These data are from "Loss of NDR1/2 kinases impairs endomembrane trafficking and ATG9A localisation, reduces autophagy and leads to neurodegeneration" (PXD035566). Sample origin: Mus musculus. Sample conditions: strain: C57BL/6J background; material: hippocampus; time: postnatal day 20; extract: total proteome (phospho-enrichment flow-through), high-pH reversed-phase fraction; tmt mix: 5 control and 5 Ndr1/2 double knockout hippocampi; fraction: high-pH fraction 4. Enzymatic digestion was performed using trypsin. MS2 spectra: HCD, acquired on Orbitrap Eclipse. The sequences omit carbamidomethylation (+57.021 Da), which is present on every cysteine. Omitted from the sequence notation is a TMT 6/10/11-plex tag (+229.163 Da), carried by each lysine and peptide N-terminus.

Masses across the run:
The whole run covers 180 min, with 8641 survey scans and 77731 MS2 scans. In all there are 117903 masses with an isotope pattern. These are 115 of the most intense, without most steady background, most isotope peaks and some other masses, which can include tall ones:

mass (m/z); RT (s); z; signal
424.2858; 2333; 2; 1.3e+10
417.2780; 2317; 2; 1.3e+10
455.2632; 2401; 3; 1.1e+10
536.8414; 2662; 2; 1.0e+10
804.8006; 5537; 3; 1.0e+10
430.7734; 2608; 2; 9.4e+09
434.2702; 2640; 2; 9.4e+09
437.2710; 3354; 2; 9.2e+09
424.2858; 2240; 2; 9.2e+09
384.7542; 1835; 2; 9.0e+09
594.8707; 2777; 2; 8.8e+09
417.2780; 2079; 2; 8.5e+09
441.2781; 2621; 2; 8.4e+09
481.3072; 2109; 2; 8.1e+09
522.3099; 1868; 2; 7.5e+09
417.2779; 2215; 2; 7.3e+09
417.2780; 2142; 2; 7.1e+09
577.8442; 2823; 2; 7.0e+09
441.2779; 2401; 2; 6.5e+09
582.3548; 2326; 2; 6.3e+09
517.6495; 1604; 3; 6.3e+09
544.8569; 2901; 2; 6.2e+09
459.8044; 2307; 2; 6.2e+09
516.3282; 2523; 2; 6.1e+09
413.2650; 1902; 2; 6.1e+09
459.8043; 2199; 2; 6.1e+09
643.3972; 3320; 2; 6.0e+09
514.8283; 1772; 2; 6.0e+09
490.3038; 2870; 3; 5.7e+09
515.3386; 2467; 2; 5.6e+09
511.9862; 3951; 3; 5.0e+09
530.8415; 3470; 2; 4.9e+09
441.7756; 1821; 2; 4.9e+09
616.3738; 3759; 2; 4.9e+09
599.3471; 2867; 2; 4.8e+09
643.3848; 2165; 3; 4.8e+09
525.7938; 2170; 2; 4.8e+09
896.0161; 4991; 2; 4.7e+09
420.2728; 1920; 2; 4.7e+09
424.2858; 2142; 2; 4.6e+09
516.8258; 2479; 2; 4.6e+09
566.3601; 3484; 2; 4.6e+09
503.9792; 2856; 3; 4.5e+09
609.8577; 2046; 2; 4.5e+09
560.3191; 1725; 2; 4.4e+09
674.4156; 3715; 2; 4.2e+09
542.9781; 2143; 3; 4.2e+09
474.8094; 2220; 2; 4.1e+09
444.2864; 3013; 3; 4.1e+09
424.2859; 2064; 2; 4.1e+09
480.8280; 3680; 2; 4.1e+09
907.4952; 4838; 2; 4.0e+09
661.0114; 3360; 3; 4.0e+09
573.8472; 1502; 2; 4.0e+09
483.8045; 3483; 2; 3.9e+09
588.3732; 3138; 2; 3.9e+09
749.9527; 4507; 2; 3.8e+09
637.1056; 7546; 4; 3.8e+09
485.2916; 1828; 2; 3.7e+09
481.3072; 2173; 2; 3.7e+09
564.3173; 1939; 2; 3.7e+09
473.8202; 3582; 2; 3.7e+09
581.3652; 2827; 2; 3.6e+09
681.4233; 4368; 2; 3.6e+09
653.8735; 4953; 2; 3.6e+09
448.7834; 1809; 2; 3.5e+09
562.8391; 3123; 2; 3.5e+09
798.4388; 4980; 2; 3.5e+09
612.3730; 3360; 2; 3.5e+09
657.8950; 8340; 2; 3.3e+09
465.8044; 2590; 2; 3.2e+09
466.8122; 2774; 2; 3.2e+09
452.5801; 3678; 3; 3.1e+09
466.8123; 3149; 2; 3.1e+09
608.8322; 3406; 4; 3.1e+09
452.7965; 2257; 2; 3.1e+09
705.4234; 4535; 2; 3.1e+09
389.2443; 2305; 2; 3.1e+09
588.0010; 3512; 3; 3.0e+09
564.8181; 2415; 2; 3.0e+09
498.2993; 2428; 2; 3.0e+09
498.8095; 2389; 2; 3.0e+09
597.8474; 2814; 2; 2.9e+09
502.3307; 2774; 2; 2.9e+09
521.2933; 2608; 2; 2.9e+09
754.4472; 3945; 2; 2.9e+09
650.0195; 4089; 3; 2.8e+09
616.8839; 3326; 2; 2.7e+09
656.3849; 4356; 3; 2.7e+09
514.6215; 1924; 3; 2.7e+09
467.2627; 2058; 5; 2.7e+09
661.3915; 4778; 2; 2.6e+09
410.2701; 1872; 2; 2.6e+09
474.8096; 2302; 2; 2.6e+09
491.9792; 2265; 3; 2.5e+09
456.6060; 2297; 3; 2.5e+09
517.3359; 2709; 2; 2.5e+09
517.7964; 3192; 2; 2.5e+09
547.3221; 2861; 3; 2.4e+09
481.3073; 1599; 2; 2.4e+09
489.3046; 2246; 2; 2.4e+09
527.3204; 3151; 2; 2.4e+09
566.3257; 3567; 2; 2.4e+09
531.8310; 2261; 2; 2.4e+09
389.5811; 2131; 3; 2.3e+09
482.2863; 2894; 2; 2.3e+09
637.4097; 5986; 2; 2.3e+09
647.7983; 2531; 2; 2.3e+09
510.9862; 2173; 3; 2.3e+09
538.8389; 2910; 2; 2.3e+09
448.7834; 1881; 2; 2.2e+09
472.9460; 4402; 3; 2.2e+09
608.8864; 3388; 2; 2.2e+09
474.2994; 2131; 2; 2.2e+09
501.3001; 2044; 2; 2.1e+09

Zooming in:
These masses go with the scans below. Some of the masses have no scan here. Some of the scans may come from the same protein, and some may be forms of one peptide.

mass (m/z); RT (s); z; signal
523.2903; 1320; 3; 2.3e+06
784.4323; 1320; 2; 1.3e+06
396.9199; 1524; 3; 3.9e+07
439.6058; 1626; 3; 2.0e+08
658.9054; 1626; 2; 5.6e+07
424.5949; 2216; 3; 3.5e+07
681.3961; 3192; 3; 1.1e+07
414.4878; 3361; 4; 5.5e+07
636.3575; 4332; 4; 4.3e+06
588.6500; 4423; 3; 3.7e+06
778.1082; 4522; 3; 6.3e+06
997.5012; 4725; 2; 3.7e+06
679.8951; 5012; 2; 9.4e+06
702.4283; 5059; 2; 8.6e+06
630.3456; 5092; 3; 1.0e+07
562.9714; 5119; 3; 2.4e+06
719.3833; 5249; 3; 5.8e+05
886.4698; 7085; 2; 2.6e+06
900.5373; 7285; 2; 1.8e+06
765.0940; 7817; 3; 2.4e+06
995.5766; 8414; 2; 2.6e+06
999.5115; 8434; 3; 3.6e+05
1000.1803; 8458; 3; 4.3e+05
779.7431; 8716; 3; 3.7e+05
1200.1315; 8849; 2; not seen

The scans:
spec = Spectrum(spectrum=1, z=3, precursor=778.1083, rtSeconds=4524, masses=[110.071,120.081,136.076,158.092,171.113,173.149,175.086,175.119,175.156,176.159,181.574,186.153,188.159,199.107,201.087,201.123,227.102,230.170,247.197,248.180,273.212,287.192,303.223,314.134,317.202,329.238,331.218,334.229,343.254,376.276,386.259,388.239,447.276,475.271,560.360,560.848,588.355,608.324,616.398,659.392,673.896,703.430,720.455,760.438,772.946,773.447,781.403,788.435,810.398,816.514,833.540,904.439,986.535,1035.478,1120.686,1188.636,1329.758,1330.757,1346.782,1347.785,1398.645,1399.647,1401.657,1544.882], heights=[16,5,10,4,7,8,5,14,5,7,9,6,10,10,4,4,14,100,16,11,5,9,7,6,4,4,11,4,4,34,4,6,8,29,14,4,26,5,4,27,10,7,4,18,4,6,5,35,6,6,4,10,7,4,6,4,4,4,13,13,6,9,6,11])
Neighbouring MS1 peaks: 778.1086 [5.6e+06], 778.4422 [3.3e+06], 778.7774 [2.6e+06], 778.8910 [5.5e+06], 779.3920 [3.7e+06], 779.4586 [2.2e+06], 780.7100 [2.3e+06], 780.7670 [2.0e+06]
ID: TGSIAEPTPESSILSTRK (99%)
From: Calmin (Clmn, Q8C5W0)
Ion assignments: 230.170 [intact tag], 303.223 [a1+], 314.134 [int(PES)], 331.218 [b1+], 376.276 [y1+], 388.239 [b2+], 447.276 [a3+], 475.271 [b3+], 560.360 [a4+], 560.848 [y8++], 588.355 [b4+], 616.398 [y3-NH3+], 659.392 [b5+], 673.896 [y10++], 703.430 [y4-NH3+], 720.455 [y4+], 760.438 [a6+], 772.946 [y12++], 773.447 [y12++ isotope], 788.435 [b6+], 816.514 [y5-NH3+], 833.540 [y5+], 986.535 [b8+], 1120.686 [y8+], 1329.758 [y10-NH3+], 1330.757 [y10-NH3+ isotope], 1346.782 [y10+], 1347.785 [y10+ isotope], 1544.882 [y12+]

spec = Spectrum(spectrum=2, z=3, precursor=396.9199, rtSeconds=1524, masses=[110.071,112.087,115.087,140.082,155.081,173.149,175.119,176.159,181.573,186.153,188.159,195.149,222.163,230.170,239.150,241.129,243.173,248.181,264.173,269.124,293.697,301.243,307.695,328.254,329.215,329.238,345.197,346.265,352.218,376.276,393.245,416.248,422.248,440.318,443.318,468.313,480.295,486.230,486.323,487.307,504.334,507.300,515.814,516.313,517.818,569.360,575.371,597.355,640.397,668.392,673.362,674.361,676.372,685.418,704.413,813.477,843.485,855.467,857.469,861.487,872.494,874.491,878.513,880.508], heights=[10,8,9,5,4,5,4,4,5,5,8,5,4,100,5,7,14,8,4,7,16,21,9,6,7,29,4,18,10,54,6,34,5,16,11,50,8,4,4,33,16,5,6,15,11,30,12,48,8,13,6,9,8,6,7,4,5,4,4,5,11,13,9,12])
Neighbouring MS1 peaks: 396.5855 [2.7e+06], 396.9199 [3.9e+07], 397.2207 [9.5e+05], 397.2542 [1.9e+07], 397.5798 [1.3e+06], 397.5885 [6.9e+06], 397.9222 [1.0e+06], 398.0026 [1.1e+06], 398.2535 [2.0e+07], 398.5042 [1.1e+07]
ID: none found

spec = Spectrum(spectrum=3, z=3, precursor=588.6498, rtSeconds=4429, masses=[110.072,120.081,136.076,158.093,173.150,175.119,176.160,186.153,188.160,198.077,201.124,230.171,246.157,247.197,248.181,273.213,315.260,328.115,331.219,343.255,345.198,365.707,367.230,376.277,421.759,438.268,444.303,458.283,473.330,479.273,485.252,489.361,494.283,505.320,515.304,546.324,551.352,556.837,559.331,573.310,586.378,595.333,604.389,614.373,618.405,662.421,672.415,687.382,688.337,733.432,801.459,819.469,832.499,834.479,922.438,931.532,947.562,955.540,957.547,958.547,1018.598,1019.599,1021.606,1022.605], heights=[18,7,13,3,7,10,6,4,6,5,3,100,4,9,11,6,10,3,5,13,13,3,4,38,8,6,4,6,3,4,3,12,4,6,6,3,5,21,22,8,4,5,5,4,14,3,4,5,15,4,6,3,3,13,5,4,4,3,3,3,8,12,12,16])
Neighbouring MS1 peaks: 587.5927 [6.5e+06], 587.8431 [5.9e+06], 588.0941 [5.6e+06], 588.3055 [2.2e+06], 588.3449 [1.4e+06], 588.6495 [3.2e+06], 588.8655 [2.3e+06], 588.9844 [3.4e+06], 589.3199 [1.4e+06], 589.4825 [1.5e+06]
ID: TYTPDDYFRK (85%)
From: Synaptotagmin-17 (Syt17, Q920M7)
Ion assignments: 120.081 [imm(F)], 136.076 [imm(Y)], 230.171 [intact tag], 331.219 [b1+], 376.277 [y1+], 421.759 [y4++], 479.273 [y5++], 494.283 [b2+], 595.333 [b3+], 662.421 [y3-NH3+], 922.438 [b6+], 957.547 [y5+], 958.547 [y5+ isotope]

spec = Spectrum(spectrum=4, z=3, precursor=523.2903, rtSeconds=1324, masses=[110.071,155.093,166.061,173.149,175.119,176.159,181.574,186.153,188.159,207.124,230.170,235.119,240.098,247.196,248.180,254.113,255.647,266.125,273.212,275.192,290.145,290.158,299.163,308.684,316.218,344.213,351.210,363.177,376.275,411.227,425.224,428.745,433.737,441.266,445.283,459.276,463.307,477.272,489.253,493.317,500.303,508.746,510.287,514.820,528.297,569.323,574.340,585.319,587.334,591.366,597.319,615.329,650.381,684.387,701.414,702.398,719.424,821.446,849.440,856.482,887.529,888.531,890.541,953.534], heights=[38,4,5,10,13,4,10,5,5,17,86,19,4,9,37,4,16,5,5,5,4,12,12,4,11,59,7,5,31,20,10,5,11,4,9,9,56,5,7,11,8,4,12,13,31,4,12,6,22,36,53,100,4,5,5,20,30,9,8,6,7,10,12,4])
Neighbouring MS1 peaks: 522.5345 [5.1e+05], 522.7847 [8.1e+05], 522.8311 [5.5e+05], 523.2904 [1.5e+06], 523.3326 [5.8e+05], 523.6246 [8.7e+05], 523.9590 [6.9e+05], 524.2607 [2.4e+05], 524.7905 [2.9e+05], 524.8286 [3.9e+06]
ID: NPSSPHQQSK (99%)
From: Complex I assembly factor TIMMDC1, mitochondrial (Timmdc1, Q8BUY5)
Ion assignments: 110.071 [imm(H)], 207.124 [int(PH-CO)], 230.170 [intact tag], 235.119 [int(PH)], 266.125 [int(HQ)], 316.218 [a1+], 344.213 [b1+], 351.210 [y4-H2O++], 363.177 [int(PHQ)], 376.275 [y1+], 425.224 [b6++], 428.745 [y5++], 441.266 [b2+], 463.307 [y2+], 477.272 [y6++], 489.253 [b7++], 500.303 [a3+], 510.287 [b3-H2O+], 528.297 [b3+], 574.340 [y3-NH3+], 587.334 [a4+], 591.366 [y3+], 597.319 [b4-H2O+], 615.329 [b4+], 701.414 [y4-H2O+], 702.398 [y4-NH3+], 719.424 [y4+], 821.446 [a6+], 849.440 [b6+], 856.482 [y5+], 953.534 [y6+]

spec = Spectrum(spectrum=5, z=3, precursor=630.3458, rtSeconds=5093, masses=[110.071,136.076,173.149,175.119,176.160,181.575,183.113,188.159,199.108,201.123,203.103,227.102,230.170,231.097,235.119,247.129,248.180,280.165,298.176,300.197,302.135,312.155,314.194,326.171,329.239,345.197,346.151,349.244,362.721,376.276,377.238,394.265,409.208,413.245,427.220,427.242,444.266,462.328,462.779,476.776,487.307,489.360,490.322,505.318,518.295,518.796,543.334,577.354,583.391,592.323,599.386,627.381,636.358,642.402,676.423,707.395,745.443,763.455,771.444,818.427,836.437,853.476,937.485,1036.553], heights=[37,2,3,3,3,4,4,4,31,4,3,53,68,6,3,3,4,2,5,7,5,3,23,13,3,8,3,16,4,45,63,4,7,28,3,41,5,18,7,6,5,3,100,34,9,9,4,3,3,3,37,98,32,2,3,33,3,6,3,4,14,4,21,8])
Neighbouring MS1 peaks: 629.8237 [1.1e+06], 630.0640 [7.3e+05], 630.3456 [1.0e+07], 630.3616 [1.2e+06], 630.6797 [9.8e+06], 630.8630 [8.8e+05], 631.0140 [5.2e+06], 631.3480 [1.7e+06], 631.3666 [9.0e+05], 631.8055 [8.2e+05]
ID: FLHPEVTEAMEK (99%)
From: Ubiquitin-like protein 4A (Ubl4a, P21126)
Ion assignments: 110.071 [imm(H)], 183.113 [int(VT-H2O)], 199.108 [int(PE-CO)], 201.123 [int(VT)], 203.103 [int(TE-CO)], 227.102 [int(PE)], 230.170 [intact tag], 231.097 [int(TE)], 235.119 [int(HP)], 302.135 [int(TEA)], 314.194 [b3++], 326.171 [int(PEV)], 345.197 [y4-H2O++], 349.244 [a1+], 362.721 [b4++], 376.276 [y1+], 377.238 [b1+], 427.220 [int(PEVT)], 427.242 [b5++], 462.328 [a2+], 476.776 [b6++], 487.307 [y2-H2O+], 490.322 [b2+], 505.318 [y2+], 518.295 [b7-H2O++], 518.796 [b7-H2O++ isotope], 599.386 [a3+], 627.381 [b3+], 636.358 [y3+], 707.395 [y4+], 818.427 [y5-H2O+], 836.437 [y5+], 853.476 [b5+], 937.485 [y6+], 1036.553 [y7+]

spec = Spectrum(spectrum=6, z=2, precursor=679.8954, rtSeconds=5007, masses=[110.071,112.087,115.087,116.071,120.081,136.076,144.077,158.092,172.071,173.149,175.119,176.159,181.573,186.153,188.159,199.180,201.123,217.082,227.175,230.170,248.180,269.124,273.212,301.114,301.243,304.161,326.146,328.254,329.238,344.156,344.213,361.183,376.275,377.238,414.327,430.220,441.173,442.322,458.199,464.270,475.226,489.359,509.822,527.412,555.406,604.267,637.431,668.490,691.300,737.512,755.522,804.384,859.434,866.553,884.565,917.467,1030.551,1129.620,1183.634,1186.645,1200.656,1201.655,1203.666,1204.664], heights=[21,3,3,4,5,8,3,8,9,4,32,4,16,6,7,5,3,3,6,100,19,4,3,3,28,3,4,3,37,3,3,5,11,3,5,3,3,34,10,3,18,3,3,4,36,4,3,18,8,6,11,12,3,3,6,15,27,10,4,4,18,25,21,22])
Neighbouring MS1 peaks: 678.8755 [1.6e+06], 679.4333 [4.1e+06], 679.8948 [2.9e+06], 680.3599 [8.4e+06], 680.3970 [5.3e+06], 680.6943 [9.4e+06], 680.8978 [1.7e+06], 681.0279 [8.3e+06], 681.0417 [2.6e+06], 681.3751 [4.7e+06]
ID: VLLLSENGER (99%)
From: Calmin (Clmn, Q8C5W0)
Ion assignments: 112.087 [imm(R-NH3)], 144.077 [int(NG-CO)], 158.092 [y1-NH3+], 172.071 [int(NG)], 175.119 [y1+], 199.180 [int(LL-CO)], 201.123 [int(LS)], 217.082 [int(SE)], 227.175 [int(LL)], 230.170 [intact tag], 301.114 [int(ENG)], 301.243 [a1+], 304.161 [y2+], 329.238 [b1+], 344.156 [y3-NH3+], 361.183 [y3+], 414.327 [a2+], 442.322 [b2+], 458.199 [y4-NH3+], 475.226 [y4+], 527.412 [a3+], 555.406 [b3+], 604.267 [y5+], 668.490 [b4+], 691.300 [y6+], 737.512 [b5-H2O+], 755.522 [b5+], 804.384 [y7+], 866.553 [b6-H2O+], 884.565 [b6+], 917.467 [y8+], 1030.551 [y9+]

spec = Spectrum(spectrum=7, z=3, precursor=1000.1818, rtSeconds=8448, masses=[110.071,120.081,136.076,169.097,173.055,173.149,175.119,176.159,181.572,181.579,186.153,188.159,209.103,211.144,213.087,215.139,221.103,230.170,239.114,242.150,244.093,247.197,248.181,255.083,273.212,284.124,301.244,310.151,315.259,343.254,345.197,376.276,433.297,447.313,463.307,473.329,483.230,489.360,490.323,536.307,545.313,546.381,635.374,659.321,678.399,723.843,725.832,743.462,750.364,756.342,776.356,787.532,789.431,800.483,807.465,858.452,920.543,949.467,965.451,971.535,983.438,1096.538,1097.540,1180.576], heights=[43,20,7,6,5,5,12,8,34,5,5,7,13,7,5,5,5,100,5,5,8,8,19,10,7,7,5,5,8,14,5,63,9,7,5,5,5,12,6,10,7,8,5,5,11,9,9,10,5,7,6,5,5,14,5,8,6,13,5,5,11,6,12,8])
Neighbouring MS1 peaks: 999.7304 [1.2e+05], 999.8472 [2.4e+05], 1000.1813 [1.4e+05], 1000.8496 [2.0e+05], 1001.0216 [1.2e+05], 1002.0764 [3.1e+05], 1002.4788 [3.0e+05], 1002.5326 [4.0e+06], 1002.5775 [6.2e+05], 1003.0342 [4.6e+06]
ID: LSDSSTEFM(+15.99)HEIIDQVLQGSTGK with an M+2 precursor (80%)
From: Calmin (Clmn, Q8C5W0), if the peptide is right
Ion assignments: 110.071 [imm(H)], 120.081 [imm(F)], 230.170 [intact tag], 315.259 [a1+], 343.254 [b1+], 376.276 [y1+], 433.297 [y2+], 545.313 [b3+], 678.399 [y5+], 789.431 [y6-NH3+], 949.467 [b7+], 1096.538 [b8+], 1097.540 [b8+ isotope]

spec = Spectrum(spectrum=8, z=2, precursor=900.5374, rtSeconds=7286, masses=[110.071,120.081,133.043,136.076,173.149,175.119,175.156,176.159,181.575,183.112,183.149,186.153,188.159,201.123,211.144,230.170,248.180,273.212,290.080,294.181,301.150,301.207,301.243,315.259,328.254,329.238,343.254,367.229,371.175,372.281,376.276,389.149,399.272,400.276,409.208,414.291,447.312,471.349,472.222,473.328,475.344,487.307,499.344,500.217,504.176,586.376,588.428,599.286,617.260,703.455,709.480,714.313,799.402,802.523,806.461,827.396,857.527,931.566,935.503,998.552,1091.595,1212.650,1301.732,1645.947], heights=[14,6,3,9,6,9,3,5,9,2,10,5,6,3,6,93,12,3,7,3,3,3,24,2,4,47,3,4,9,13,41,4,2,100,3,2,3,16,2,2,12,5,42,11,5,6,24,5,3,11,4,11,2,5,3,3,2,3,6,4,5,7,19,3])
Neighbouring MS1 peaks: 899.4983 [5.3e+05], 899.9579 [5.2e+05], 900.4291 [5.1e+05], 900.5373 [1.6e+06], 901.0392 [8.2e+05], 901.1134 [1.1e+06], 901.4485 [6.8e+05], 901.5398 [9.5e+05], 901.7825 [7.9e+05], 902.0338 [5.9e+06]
ID: VAVPLCEVDLVK (99%)
From: Synaptotagmin-17 (Syt17, Q920M7)
Ion assignments: 133.043 [imm(C(cam))], 183.149 [int(PL-CO)], 211.144 [int(PL)], 230.170 [intact tag], 290.080 [int(CE)], 301.243 [a1+], 329.238 [b1+], 371.175 [int(PLC)], 372.281 [a2+], 376.276 [y1+], 389.149 [int(CEV)], 400.276 [b2+], 471.349 [a3+], 475.344 [y2+], 499.344 [b3+], 500.217 [int(PLCE)], 504.176 [int(CEVD)], 588.428 [y3+], 599.286 [int(PLCEV)], 703.455 [y4+], 709.480 [b5+], 714.313 [int(PLCEVD)], 802.523 [y5+], 931.566 [y6+], 998.552 [b7+], 1091.595 [y7+], 1212.650 [b9+], 1301.732 [y9+]

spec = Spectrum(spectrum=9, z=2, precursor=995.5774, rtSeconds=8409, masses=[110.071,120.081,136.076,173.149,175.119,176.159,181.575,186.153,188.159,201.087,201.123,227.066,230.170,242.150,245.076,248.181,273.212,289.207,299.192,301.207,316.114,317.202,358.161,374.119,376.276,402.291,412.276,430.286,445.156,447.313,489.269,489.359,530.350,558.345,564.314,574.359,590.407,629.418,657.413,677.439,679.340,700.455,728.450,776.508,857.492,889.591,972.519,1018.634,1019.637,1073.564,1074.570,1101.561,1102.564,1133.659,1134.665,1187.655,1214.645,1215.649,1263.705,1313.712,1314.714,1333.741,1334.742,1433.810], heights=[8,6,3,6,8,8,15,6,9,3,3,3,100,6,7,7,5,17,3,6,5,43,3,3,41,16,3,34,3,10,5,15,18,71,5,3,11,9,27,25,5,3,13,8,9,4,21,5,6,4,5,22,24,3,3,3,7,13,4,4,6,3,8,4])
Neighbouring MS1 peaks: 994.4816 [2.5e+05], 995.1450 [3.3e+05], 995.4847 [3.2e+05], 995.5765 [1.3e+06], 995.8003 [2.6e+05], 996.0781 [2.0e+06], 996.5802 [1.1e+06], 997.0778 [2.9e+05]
ID: SLQVAEDELVSTLK (99%)
From: Ubiquitin-like protein 4A (Ubl4a, P21126)
Ion assignments: 201.087 [int(AE)], 227.066 [int(ED-H2O)], 230.170 [intact tag], 242.150 [int(LQ)], 245.076 [int(ED)], 289.207 [a1+], 316.114 [int(AED)], 317.202 [b1+], 358.161 [int(DEL)], 374.119 [int(EDE)], 376.276 [y1+], 402.291 [a2+], 412.276 [b2-H2O+], 430.286 [b2+], 445.156 [int(AEDE)], 489.359 [y2+], 530.350 [a3+], 558.345 [b3+], 590.407 [y3+], 629.418 [a4+], 657.413 [b4+], 677.439 [y4+], 700.455 [a5+], 728.450 [b5+], 776.508 [y5+], 857.492 [b6+], 889.591 [y6+], 972.519 [b7+], 1018.634 [y7+], 1019.637 [y7+ isotope], 1073.564 [a8+], 1074.570 [a8+ isotope], 1101.561 [b8+], 1102.564 [b8+ isotope], 1133.659 [y8+], 1134.665 [y8+ isotope], 1214.645 [b9+], 1313.712 [b10+], 1314.714 [b10+ isotope], 1333.741 [y10+]

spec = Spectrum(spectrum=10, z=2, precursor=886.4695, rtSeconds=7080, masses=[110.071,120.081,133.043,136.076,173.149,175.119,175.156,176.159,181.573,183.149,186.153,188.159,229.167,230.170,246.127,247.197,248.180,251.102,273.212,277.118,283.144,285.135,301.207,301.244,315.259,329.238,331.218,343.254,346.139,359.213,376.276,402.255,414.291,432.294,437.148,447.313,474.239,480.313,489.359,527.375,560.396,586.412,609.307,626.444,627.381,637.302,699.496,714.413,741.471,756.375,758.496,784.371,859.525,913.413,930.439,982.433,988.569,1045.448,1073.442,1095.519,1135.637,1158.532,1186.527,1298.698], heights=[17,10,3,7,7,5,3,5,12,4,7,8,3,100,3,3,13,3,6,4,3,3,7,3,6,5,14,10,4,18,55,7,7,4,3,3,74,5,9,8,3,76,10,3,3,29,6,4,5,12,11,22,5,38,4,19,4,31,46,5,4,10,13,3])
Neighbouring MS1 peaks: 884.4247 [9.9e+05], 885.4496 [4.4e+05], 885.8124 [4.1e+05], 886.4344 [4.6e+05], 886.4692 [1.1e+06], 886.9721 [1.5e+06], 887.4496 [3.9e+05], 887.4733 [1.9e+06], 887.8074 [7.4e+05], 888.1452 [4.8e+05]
ID: EDYFECIPLK (99%)
From: Calmin (Clmn, Q8C5W0)
Ion assignments: 120.081 [imm(F)], 133.043 [imm(C(cam))], 136.076 [imm(Y)], 230.170 [intact tag], 277.118 [int(FE)], 331.218 [a1+], 359.213 [b1+], 376.276 [y1+], 437.148 [int(FEC)], 474.239 [b2+], 489.359 [y2+], 586.412 [y3+], 609.307 [a3+], 637.302 [b3+], 699.496 [y4+], 756.375 [a4+], 784.371 [b4+], 859.525 [y5+], 913.413 [b5+], 988.569 [y6+], 1045.448 [a6+], 1073.442 [b6+], 1135.637 [y7+], 1158.532 [a7+], 1186.527 [b7+], 1298.698 [y8+]

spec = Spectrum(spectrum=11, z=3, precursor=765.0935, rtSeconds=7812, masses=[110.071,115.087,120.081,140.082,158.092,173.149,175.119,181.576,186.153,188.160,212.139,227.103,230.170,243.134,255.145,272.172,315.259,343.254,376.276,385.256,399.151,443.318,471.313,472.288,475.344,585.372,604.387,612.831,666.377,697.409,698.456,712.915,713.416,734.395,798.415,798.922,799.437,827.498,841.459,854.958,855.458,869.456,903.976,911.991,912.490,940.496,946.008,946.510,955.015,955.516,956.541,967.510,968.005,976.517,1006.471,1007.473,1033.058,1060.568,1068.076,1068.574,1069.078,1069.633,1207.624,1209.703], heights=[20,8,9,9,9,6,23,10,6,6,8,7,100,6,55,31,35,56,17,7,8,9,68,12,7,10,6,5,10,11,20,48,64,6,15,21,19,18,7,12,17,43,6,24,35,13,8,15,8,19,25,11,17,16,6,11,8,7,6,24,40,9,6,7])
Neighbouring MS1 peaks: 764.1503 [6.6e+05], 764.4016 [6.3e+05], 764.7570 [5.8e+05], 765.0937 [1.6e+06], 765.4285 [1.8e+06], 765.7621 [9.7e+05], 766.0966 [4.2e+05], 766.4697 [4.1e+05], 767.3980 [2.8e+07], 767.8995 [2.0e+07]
ID: IQPEGDAQRIEELLSLPR (99%)
From: Complex I assembly factor TIMMDC1, mitochondrial (Timmdc1, Q8BUY5)
Ion assignments: 158.092 [y1-NH3+], 175.119 [y1+], 227.103 [int(PE)], 230.170 [intact tag], 243.134 [int(IE)], 255.145 [y2-NH3+], 272.172 [y2+], 315.259 [a1+], 343.254 [b1+], 385.256 [y3+], 399.151 [int(PEGD)], 443.318 [a2+], 471.313 [b2+], 472.288 [y4+], 585.372 [y5+], 612.831 [b9++], 697.409 [b4+], 698.456 [y6+], 712.915 [y12++], 713.416 [y12++ isotope], 798.415 [b12++], 798.922 [b12++ isotope], 827.498 [y7+], 841.459 [a6+], 854.958 [b13++], 855.458 [b13++ isotope], 869.456 [b6+], 911.991 [y16++], 912.490 [y16++ isotope], 940.496 [b7+], 946.008 [b15-H2O++], 946.510 [b15-NH3++], 955.015 [b15++], 956.541 [y8+], 967.510 [y17-NH3++], 968.005 [y17-NH3++ isotope], 1069.633 [y9+], 1207.624 [b9-NH3+]

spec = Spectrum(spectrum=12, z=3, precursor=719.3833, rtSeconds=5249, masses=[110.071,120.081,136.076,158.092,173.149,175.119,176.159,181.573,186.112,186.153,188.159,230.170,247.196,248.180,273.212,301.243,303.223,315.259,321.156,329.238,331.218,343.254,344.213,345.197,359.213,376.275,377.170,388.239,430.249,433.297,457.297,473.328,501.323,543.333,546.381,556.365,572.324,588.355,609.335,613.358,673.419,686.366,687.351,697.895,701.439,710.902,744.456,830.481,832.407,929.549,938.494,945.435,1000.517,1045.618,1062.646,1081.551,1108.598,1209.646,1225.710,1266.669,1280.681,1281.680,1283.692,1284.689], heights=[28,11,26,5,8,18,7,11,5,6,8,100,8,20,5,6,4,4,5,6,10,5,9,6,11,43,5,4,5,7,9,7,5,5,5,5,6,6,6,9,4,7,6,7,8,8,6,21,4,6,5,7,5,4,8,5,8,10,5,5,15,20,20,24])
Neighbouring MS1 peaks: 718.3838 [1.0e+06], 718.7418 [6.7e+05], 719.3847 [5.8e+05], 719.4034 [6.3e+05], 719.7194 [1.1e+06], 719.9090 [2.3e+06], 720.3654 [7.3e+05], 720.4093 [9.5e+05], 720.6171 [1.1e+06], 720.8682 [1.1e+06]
ID: NLDDEEFLQQYRK (99%)
From: Phosducin-like protein (Pdcl, Q9DBX2)
Ion assignments: 120.081 [imm(F)], 136.076 [imm(Y)], 230.170 [intact tag], 344.213 [b1+], 376.275 [y1+], 457.297 [b2+], 572.324 [b3+], 687.351 [b4+], 945.435 [b6+]
Probably mixed in: TGLSLEVATYR, 2+, precursor 719.91. Ions: 175.119 [y1+], 388.239 [b2+], 501.323 [b3+], 588.355 [b4+], 609.335 [y5+], 701.439 [b5+], 830.481 [b6+], 929.549 [b7+], 938.494 [y8+], 1108.598 [y10+]

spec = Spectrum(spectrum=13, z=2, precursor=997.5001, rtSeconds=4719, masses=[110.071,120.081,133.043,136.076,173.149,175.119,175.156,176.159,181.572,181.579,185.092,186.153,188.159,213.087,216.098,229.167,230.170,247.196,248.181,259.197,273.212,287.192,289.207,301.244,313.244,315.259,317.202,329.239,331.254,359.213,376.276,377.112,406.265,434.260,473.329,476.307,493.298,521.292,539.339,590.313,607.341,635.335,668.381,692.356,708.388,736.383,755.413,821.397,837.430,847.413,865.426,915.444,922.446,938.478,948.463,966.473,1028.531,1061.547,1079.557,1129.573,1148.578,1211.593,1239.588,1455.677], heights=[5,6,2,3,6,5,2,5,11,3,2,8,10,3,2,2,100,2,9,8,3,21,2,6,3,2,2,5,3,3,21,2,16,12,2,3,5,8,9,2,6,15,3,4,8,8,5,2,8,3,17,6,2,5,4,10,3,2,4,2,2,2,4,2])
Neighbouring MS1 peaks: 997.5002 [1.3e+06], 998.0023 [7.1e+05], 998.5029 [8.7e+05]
ID: GFSNTETLCSEYK (99%)
From: Ubiquitin carboxyl-terminal hydrolase 12 (Usp12, Q9D9M2)
Ion assignments: 120.081 [imm(F)], 133.043 [imm(C(cam))], 136.076 [imm(Y)], 216.098 [int(NT)], 230.170 [intact tag], 259.197 [a1+], 287.192 [b1+], 376.276 [y1+], 377.112 [int(CSE)], 406.265 [a2+], 434.260 [b2+], 493.298 [a3+], 521.292 [b3+], 539.339 [y2+], 607.341 [a4+], 635.335 [b4+], 668.381 [y3+], 708.388 [a5+], 736.383 [b5+], 755.413 [y4+], 837.430 [a6+], 847.413 [b6-H2O+], 865.426 [b6+], 915.444 [y5+], 938.478 [a7+], 948.463 [b7-H2O+], 966.473 [b7+], 1028.531 [y6+], 1061.547 [b8-H2O+], 1079.557 [b8+], 1129.573 [y7+], 1211.593 [a9+], 1239.588 [b9+]

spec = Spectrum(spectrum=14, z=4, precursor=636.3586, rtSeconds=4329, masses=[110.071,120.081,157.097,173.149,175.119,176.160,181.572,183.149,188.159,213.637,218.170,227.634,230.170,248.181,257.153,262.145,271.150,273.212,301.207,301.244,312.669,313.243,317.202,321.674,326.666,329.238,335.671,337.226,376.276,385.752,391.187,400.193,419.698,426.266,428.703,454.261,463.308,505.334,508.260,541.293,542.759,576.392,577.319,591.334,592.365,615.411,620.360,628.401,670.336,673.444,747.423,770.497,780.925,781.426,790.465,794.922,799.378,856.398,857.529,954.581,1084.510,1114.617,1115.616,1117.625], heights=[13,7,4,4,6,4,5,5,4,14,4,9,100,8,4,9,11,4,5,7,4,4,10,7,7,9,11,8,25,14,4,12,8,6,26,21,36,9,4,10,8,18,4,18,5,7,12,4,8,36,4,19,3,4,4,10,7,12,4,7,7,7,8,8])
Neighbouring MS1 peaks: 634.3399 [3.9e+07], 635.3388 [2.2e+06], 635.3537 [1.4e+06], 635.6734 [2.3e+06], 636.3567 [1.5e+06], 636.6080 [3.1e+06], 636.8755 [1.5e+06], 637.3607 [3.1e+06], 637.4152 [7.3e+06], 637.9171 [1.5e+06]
ID: SHSEEGLDFKPSPPLSK (99%)
From: Calmin (Clmn, Q8C5W0)
Ion assignments: 110.071 [imm(H)], 120.081 [imm(F)], 227.634 [b2++], 230.170 [intact tag], 262.145 [b3-H2O++], 271.150 [b3++], 317.202 [b1+], 326.666 [b4-H2O++], 335.671 [b4++], 337.226 [y4++], 376.276 [y1+], 385.752 [y5++], 391.187 [b5-H2O++], 400.193 [b5++], 419.698 [b6-H2O++], 426.266 [a2+], 428.703 [b6++], 454.261 [b2+], 463.308 [y2+], 505.334 [int(FK)], 541.293 [b3+], 542.759 [b8++], 576.392 [y3+], 620.360 [int(DFK)], 670.336 [b4+], 673.444 [y4+], 770.497 [y5+], 794.922 [b10++], 799.378 [b5+], 856.398 [b6+], 857.529 [y6+], 954.581 [y7+], 1084.510 [b8+]

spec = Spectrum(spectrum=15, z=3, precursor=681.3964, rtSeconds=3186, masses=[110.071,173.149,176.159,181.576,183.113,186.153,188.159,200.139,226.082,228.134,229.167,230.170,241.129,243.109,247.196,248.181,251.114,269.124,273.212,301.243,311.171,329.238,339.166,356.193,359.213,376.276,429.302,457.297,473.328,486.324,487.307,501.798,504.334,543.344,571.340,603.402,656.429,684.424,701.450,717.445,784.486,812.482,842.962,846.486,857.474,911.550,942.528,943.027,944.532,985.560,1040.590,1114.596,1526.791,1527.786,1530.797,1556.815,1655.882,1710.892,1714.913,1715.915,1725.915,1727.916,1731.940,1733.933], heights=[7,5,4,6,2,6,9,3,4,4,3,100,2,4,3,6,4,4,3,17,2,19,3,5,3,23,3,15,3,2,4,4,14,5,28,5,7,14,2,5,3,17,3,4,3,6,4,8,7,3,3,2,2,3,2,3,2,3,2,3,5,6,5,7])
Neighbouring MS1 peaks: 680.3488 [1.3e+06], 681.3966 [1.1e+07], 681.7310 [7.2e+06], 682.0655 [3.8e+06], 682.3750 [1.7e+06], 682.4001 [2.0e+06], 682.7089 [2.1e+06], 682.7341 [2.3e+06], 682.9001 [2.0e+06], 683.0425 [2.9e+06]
ID: VQNLQVERENVQK (99%)
From: Calmin (Clmn, Q8C5W0)
Ion assignments: 200.139 [int(NL-CO)], 228.134 [int(NL)], 230.170 [intact tag], 243.109 [int(QN)], 301.243 [a1+], 329.238 [b1+], 356.193 [int(QNL)], 376.276 [y1+], 429.302 [a2+], 457.297 [b2+], 486.324 [y2-H2O+], 487.307 [y2-NH3+], 501.798 [y6++], 504.334 [y2+], 543.344 [a3+], 571.340 [b3+], 603.402 [y3+], 656.429 [a4+], 684.424 [b4+], 717.445 [y4+], 784.486 [a5+], 812.482 [b5+], 846.486 [y5+], 857.474 [y12++], 911.550 [b6+], 985.560 [y6-NH3+], 1040.590 [b7+], 1114.596 [y7-NH3+]

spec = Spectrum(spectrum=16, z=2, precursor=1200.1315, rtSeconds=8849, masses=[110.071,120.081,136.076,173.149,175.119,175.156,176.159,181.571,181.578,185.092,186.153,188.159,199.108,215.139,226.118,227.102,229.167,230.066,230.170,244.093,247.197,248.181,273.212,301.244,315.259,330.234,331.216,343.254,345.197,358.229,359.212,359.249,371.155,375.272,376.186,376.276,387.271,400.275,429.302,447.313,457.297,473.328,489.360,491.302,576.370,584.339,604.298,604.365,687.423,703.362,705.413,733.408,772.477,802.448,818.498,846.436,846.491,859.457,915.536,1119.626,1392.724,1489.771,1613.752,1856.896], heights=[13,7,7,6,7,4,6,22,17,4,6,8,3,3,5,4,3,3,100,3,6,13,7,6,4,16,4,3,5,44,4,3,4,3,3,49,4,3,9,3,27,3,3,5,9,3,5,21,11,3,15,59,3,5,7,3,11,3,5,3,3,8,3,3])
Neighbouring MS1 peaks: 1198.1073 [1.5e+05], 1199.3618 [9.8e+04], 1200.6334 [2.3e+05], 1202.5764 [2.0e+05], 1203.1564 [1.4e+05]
ID: QVFEIPSGEGFLDM(+15.99)IDK (90%)
From: Phosducin-like protein (Pdcl, Q9DBX2)
Ion assignments: 120.081 [imm(F)], 185.092 [int(PS)], 230.170 [intact tag], 244.093 [int(GEG)], 330.234 [a1+], 358.229 [b1+], 359.249 [y1-NH3+], 371.155 [int(PSGE)], 376.186 [int(VFE)], 376.276 [y1+], 429.302 [a2+], 457.297 [b2+], 491.302 [y2+], 576.370 [a3+], 604.365 [b3+], 687.423 [y4-CH4SO+], 705.413 [a4+], 733.408 [b4+], 802.448 [y5-CH4SO+], 818.498 [a5+], 846.491 [b5+], 915.536 [y6-CH4SO+], 1119.626 [y8-CH4SO+], 1392.724 [y11-CH4SO+], 1489.771 [y12-CH4SO+]

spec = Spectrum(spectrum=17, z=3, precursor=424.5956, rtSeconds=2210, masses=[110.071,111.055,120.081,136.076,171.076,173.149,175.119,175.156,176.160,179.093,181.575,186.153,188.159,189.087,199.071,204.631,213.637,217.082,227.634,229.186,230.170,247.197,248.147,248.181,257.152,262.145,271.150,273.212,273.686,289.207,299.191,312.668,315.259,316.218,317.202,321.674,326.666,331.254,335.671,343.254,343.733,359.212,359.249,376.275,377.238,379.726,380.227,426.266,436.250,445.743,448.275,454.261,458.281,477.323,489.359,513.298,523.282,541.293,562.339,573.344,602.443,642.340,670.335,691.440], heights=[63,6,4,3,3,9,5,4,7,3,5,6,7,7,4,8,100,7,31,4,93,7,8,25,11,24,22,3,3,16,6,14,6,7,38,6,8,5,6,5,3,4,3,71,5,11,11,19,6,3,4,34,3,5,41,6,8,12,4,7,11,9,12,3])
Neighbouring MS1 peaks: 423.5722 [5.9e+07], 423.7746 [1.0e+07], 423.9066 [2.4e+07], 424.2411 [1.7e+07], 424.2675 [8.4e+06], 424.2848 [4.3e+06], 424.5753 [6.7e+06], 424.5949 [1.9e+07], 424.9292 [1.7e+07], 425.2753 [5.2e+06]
ID: SHSELLK (99%)
From: Voltage-dependent calcium channel gamma-3 subunit (Cacng3, Q9JJV5)
Ion assignments: 110.071 [imm(H)], 189.087 [int(SE-CO)], 199.071 [int(SE-H2O)], 217.082 [int(SE)], 227.634 [b2++], 230.170 [intact tag], 262.145 [b3-H2O++], 271.150 [b3++], 289.207 [a1+], 317.202 [b1+], 326.666 [b4-H2O++], 335.671 [b4++], 359.249 [y1-NH3+], 376.275 [y1+], 426.266 [a2+], 436.250 [b2-H2O+], 454.261 [b2+], 489.359 [y2+], 513.298 [a3+], 523.282 [b3-H2O+], 541.293 [b3+], 602.443 [y3+], 642.340 [a4+], 670.335 [b4+]

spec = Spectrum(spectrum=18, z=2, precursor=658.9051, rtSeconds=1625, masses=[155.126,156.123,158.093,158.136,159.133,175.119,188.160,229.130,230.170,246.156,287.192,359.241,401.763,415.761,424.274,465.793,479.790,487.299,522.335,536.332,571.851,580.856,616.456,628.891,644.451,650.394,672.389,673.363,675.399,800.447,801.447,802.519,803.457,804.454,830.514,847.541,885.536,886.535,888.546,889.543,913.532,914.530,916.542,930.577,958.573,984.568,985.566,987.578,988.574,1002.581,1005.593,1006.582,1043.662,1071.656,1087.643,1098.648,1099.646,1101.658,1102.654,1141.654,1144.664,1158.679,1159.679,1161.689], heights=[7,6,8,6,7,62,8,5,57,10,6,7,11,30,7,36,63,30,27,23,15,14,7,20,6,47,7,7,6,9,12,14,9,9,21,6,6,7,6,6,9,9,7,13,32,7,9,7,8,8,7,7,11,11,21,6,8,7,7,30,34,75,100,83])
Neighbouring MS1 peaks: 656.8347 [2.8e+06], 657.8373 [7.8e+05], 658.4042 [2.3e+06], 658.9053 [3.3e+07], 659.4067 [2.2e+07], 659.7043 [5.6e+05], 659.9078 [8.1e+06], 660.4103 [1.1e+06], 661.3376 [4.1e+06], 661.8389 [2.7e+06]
ID: GKGEQIAR (99%)
From: Ras-related protein Rab-10 (Rab10, P61027)
Ion assignments: 158.093 [y1-NH3+], 175.119 [y1+], 229.130 [y2-NH3+], 230.170 [intact tag], 246.156 [y2+], 287.192 [b1+], 359.241 [y3+], 415.761 [b4++], 479.790 [b5++], 487.299 [y4+], 536.332 [b6++], 571.851 [b7++], 616.456 [a2+], 644.451 [b2+], 650.394 [prec-NH3++], 672.389 [int(KGEQ)], 673.363 [y6+], 802.519 [a4+], 830.514 [b4+], 930.577 [a5+], 958.573 [b5+], 1043.662 [a6+], 1071.656 [b6+]

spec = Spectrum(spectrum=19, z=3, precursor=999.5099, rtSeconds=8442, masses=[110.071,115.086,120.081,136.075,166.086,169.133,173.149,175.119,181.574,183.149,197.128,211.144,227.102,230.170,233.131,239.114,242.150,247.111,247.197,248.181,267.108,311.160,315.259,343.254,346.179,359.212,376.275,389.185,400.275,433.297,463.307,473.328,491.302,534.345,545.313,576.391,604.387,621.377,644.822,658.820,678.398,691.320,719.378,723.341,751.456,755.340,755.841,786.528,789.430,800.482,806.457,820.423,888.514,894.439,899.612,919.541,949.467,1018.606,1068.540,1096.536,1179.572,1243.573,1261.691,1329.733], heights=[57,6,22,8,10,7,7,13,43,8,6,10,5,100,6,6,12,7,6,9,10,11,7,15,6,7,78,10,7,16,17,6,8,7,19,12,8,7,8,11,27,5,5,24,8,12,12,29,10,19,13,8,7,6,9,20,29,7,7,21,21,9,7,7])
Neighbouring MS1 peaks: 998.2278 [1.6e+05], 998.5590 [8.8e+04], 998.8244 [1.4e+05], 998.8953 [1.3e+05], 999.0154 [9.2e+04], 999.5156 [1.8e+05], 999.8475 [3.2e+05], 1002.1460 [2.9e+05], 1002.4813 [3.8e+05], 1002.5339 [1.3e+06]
ID: LSDSSTEFM(+15.99)HEIIDQVLQGSTGK (99%)
From: Calmin (Clmn, Q8C5W0)
Ion assignments: 110.071 [imm(H)], 120.081 [imm(F)], 230.170 [intact tag], 239.114 [int(HE-CO)], 242.150 [int(LQ)], 267.108 [int(HE)], 315.259 [a1+], 343.254 [b1+], 376.275 [y1+], 433.297 [y2+], 534.345 [y3+], 545.313 [b3+], 621.377 [y4+], 678.398 [y5+], 719.378 [b5+], 755.340 [b11++], 755.841 [b11++ isotope], 789.430 [y6-NH3+], 806.457 [y6+], 820.423 [b6+], 919.541 [y7+], 949.467 [b7+], 1018.606 [y8+], 1068.540 [a8+], 1096.536 [b8+], 1179.572 [b19-H2O++], 1243.573 [b9+], 1261.691 [y10+]

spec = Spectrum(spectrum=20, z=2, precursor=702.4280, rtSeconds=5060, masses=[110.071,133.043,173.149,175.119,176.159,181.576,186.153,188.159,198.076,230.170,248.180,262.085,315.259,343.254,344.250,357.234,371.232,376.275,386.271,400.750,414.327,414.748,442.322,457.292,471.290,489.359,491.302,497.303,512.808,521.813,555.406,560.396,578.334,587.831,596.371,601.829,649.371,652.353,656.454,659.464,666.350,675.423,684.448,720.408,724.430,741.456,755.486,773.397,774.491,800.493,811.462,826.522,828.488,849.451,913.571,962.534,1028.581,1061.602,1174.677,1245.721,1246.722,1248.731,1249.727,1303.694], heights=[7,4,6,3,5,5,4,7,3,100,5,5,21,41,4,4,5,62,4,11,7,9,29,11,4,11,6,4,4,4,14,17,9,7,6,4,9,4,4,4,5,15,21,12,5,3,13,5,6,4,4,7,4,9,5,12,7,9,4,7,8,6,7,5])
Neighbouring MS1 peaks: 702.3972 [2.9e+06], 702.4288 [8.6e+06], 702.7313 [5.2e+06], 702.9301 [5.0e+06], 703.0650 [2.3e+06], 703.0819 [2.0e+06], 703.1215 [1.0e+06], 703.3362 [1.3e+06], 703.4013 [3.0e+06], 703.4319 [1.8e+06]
ID: LVLEAASDK (99%)
From: Calmin (Clmn, Q8C5W0)
Ion assignments: 230.170 [intact tag], 315.259 [a1+], 343.254 [b1+], 376.275 [y1+], 414.327 [a2+], 442.322 [b2+], 491.302 [y2+], 555.406 [b3+], 578.334 [y3+], 649.371 [y4+], 656.454 [a4+], 684.448 [b4+], 720.408 [y5+], 755.486 [b5+], 826.522 [b6+], 849.451 [y6+], 962.534 [y7+], 1028.581 [b8+], 1061.602 [y8+]

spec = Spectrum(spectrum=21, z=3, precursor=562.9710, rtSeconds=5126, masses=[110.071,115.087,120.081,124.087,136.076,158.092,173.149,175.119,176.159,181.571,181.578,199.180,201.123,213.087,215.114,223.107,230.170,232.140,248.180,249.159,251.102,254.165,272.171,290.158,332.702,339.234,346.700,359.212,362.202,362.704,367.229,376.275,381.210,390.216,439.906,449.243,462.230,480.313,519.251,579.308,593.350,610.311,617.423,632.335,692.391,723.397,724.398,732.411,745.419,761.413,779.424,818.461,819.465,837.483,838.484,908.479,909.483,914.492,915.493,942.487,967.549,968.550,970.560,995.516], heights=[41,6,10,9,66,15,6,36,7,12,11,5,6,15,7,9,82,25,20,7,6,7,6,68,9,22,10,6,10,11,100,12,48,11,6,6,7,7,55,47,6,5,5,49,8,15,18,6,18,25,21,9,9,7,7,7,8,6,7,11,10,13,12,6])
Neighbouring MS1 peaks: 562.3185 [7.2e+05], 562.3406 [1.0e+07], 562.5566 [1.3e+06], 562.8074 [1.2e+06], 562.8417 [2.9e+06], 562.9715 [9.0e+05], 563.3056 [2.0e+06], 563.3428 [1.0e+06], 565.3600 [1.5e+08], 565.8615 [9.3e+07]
ID: HPDISYILGTEGR (99%)
From: Nuclear pore complex protein Nup107 (Nup107, Q8BH74)
Ion assignments: 110.071 [imm(H)], 136.076 [imm(Y)], 158.092 [y1-NH3+], 175.119 [y1+], 201.123 [int(IS)], 213.087 [int(PD)], 215.114 [y2-NH3+], 223.107 [y4-NH3++], 230.170 [intact tag], 232.140 [y2+], 251.102 [int(SY)], 290.158 [b3++], 339.234 [a1+], 346.700 [b4++], 367.229 [b1+], 381.210 [b5-H2O++], 390.216 [b5++], 462.230 [y4+], 519.251 [y5+], 579.308 [b3+], 632.335 [y6+], 692.391 [b4+], 745.419 [y7+], 761.413 [b5-H2O+], 779.424 [b5+], 908.479 [y8+], 914.492 [a6+], 915.493 [a6+ isotope], 942.487 [b6+], 995.516 [y9+]

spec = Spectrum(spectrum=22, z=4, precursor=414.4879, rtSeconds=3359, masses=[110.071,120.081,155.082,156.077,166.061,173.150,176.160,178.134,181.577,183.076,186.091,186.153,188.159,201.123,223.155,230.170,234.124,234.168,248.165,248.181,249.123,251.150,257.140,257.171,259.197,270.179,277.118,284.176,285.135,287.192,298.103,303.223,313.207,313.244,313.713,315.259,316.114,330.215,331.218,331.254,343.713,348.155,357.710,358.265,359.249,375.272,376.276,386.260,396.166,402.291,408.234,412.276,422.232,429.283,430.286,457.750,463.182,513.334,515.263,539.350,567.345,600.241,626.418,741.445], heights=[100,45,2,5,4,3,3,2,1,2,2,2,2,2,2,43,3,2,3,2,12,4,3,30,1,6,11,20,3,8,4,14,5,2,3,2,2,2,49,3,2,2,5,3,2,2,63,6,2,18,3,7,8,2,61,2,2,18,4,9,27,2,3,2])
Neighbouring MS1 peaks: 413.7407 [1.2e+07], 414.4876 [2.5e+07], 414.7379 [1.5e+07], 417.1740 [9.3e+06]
ID: TVHFEADLHK (99%)
From: Calmin (Clmn, Q8C5W0)
Ion assignments: 110.071 [imm(H)], 120.081 [imm(F)], 223.155 [int(LH-CO)], 230.170 [intact tag], 249.123 [int(FE-CO)], 251.150 [int(LH)], 257.140 [int(HF-CO)], 257.171 [y2++], 277.118 [int(FE)], 284.176 [b3++], 285.135 [int(HF)], 298.103 [int(EAD-H2O)], 303.223 [a1+], 313.713 [y3++], 316.114 [int(EAD)], 331.218 [b1+], 348.155 [int(FEA)], 357.710 [b4++], 358.265 [y1-H2O+], 359.249 [y1-NH3+], 376.276 [y1+], 402.291 [a2+], 412.276 [b2-H2O+], 422.232 [b5++], 430.286 [b2+], 457.750 [b6++], 463.182 [int(FEAD)], 513.334 [y2+], 515.263 [b7++], 539.350 [a3+], 567.345 [b3+], 626.418 [y3+], 741.445 [y4+]

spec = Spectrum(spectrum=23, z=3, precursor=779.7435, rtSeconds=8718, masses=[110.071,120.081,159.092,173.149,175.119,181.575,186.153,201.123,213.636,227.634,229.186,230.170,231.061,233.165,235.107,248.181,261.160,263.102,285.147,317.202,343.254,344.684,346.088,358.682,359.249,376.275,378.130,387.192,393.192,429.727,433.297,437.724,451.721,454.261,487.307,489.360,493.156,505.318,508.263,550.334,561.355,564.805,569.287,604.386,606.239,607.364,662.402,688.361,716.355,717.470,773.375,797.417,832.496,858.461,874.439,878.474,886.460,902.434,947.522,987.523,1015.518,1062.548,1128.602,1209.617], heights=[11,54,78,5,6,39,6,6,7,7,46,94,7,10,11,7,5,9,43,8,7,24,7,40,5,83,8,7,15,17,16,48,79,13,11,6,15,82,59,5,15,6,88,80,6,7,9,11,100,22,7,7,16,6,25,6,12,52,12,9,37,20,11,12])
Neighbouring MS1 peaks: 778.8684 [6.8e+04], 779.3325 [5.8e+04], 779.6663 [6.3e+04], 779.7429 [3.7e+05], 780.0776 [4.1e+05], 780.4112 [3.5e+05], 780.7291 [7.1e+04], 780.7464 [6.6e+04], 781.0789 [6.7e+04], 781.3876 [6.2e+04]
ID: SHDFWLLFDDDIVEK (99%)
From: Ubiquitin carboxyl-terminal hydrolase 12 (Usp12, Q9D9M2)
Ion assignments: 110.071 [imm(H)], 120.081 [imm(F)], 159.092 [imm(W)], 227.634 [b2++], 230.170 [intact tag], 231.061 [int(DD)], 233.165 [int(LF-CO)], 235.107 [int(DF-CO)], 261.160 [int(LF)], 263.102 [int(DF)], 285.147 [b3++], 317.202 [b1+], 346.088 [int(DDD)], 358.682 [b4++], 359.249 [y1-NH3+], 376.275 [y1+], 378.130 [int(FDD)], 451.721 [b5++], 454.261 [b2+], 487.307 [y2-H2O+], 493.156 [int(FDDD)], 505.318 [y2+], 508.263 [b6++], 564.805 [b7++], 569.287 [b3+], 604.386 [y3+], 688.361 [a4+], 716.355 [b4+], 717.470 [y4+], 832.496 [y5+], 874.439 [a5+], 902.434 [b5+], 947.522 [y6+], 987.523 [a6+], 1015.518 [b6+], 1062.548 [y7+], 1128.602 [b7+], 1209.617 [y8+]

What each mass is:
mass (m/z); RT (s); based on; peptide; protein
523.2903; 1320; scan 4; NPSSPHQQSK; Timmdc1
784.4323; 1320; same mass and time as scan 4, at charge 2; NPSSPHQQSK; Timmdc1
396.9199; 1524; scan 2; not assigned; -
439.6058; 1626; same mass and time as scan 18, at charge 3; GKGEQIAR; Rab10
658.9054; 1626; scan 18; GKGEQIAR; Rab10
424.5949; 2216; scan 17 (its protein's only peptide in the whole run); SHSELLK; Cacng3 (rests on one peptide)
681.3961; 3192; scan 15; VQNLQVERENVQK; Clmn
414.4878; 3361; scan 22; TVHFEADLHK; Clmn
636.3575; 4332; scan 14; SHSEEGLDFKPSPPLSK; Clmn
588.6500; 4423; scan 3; TYTPDDYFRK; Syt17
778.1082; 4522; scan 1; TGSIAEPTPESSILSTRK; Clmn
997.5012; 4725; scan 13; GFSNTETLCSEYK; Usp12
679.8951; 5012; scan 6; VLLLSENGER; Clmn
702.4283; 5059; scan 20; LVLEAASDK; Clmn
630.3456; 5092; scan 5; FLHPEVTEAMEK; Ubl4a
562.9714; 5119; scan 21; HPDISYILGTEGR; Nup107
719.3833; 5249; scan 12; NLDDEEFLQQYRK; Pdcl
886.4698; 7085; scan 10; EDYFECIPLK; Clmn
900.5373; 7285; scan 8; VAVPLCEVDLVK; Syt17
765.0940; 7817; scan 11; IQPEGDAQRIEELLSLPR; Timmdc1
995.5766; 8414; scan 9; SLQVAEDELVSTLK; Ubl4a
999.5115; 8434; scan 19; LSDSSTEFM(+15.99)HEIIDQVLQGSTGK; Clmn
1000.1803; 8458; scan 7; LSDSSTEFM(+15.99)HEIIDQVLQGSTGK with an M+2 precursor (uncertain); Clmn, if the peptide is right
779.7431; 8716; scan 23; SHDFWLLFDDDIVEK; Usp12
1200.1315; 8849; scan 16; QVFEIPSGEGFLDM(+15.99)IDK; Pdcl

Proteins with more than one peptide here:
- Scans 1, 6, 10, 14, 15, 19, 20 and 22: 8 peptides of Calmin (Clmn, Q8C5W0). These scans cover residues 23-35, 325-334, 372-412, 425-434, 485-493, 563-572 and 713-729 of its 1052 residues. Scan 7 may belong here too.
- Scans 3 and 8: 2 peptides of Synaptotagmin-17 (Syt17, Q920M7). These scans cover residues 143-152 and 289-300 of its 470 residues.
- Scans 4 and 11: 2 peptides of Complex I assembly factor TIMMDC1, mitochondrial (Timmdc1, Q8BUY5). These scans cover residues 257-284 of its 285 residues.
- Scans 5 and 9: 2 peptides of Ubiquitin-like protein 4A (Ubl4a, P21126). These scans cover residues 14-27 and 142-153 of its 157 residues.
- Scans 12 and 16: 2 peptides of Phosducin-like protein (Pdcl, Q9DBX2). These scans cover residues 130-142 and 160-176 of its 301 residues.
- Scans 13 and 23: 2 peptides of Ubiquitin carboxyl-terminal hydrolase 12 (Usp12, Q9D9M2). These scans cover residues 218-230 and 324-338 of its 370 residues.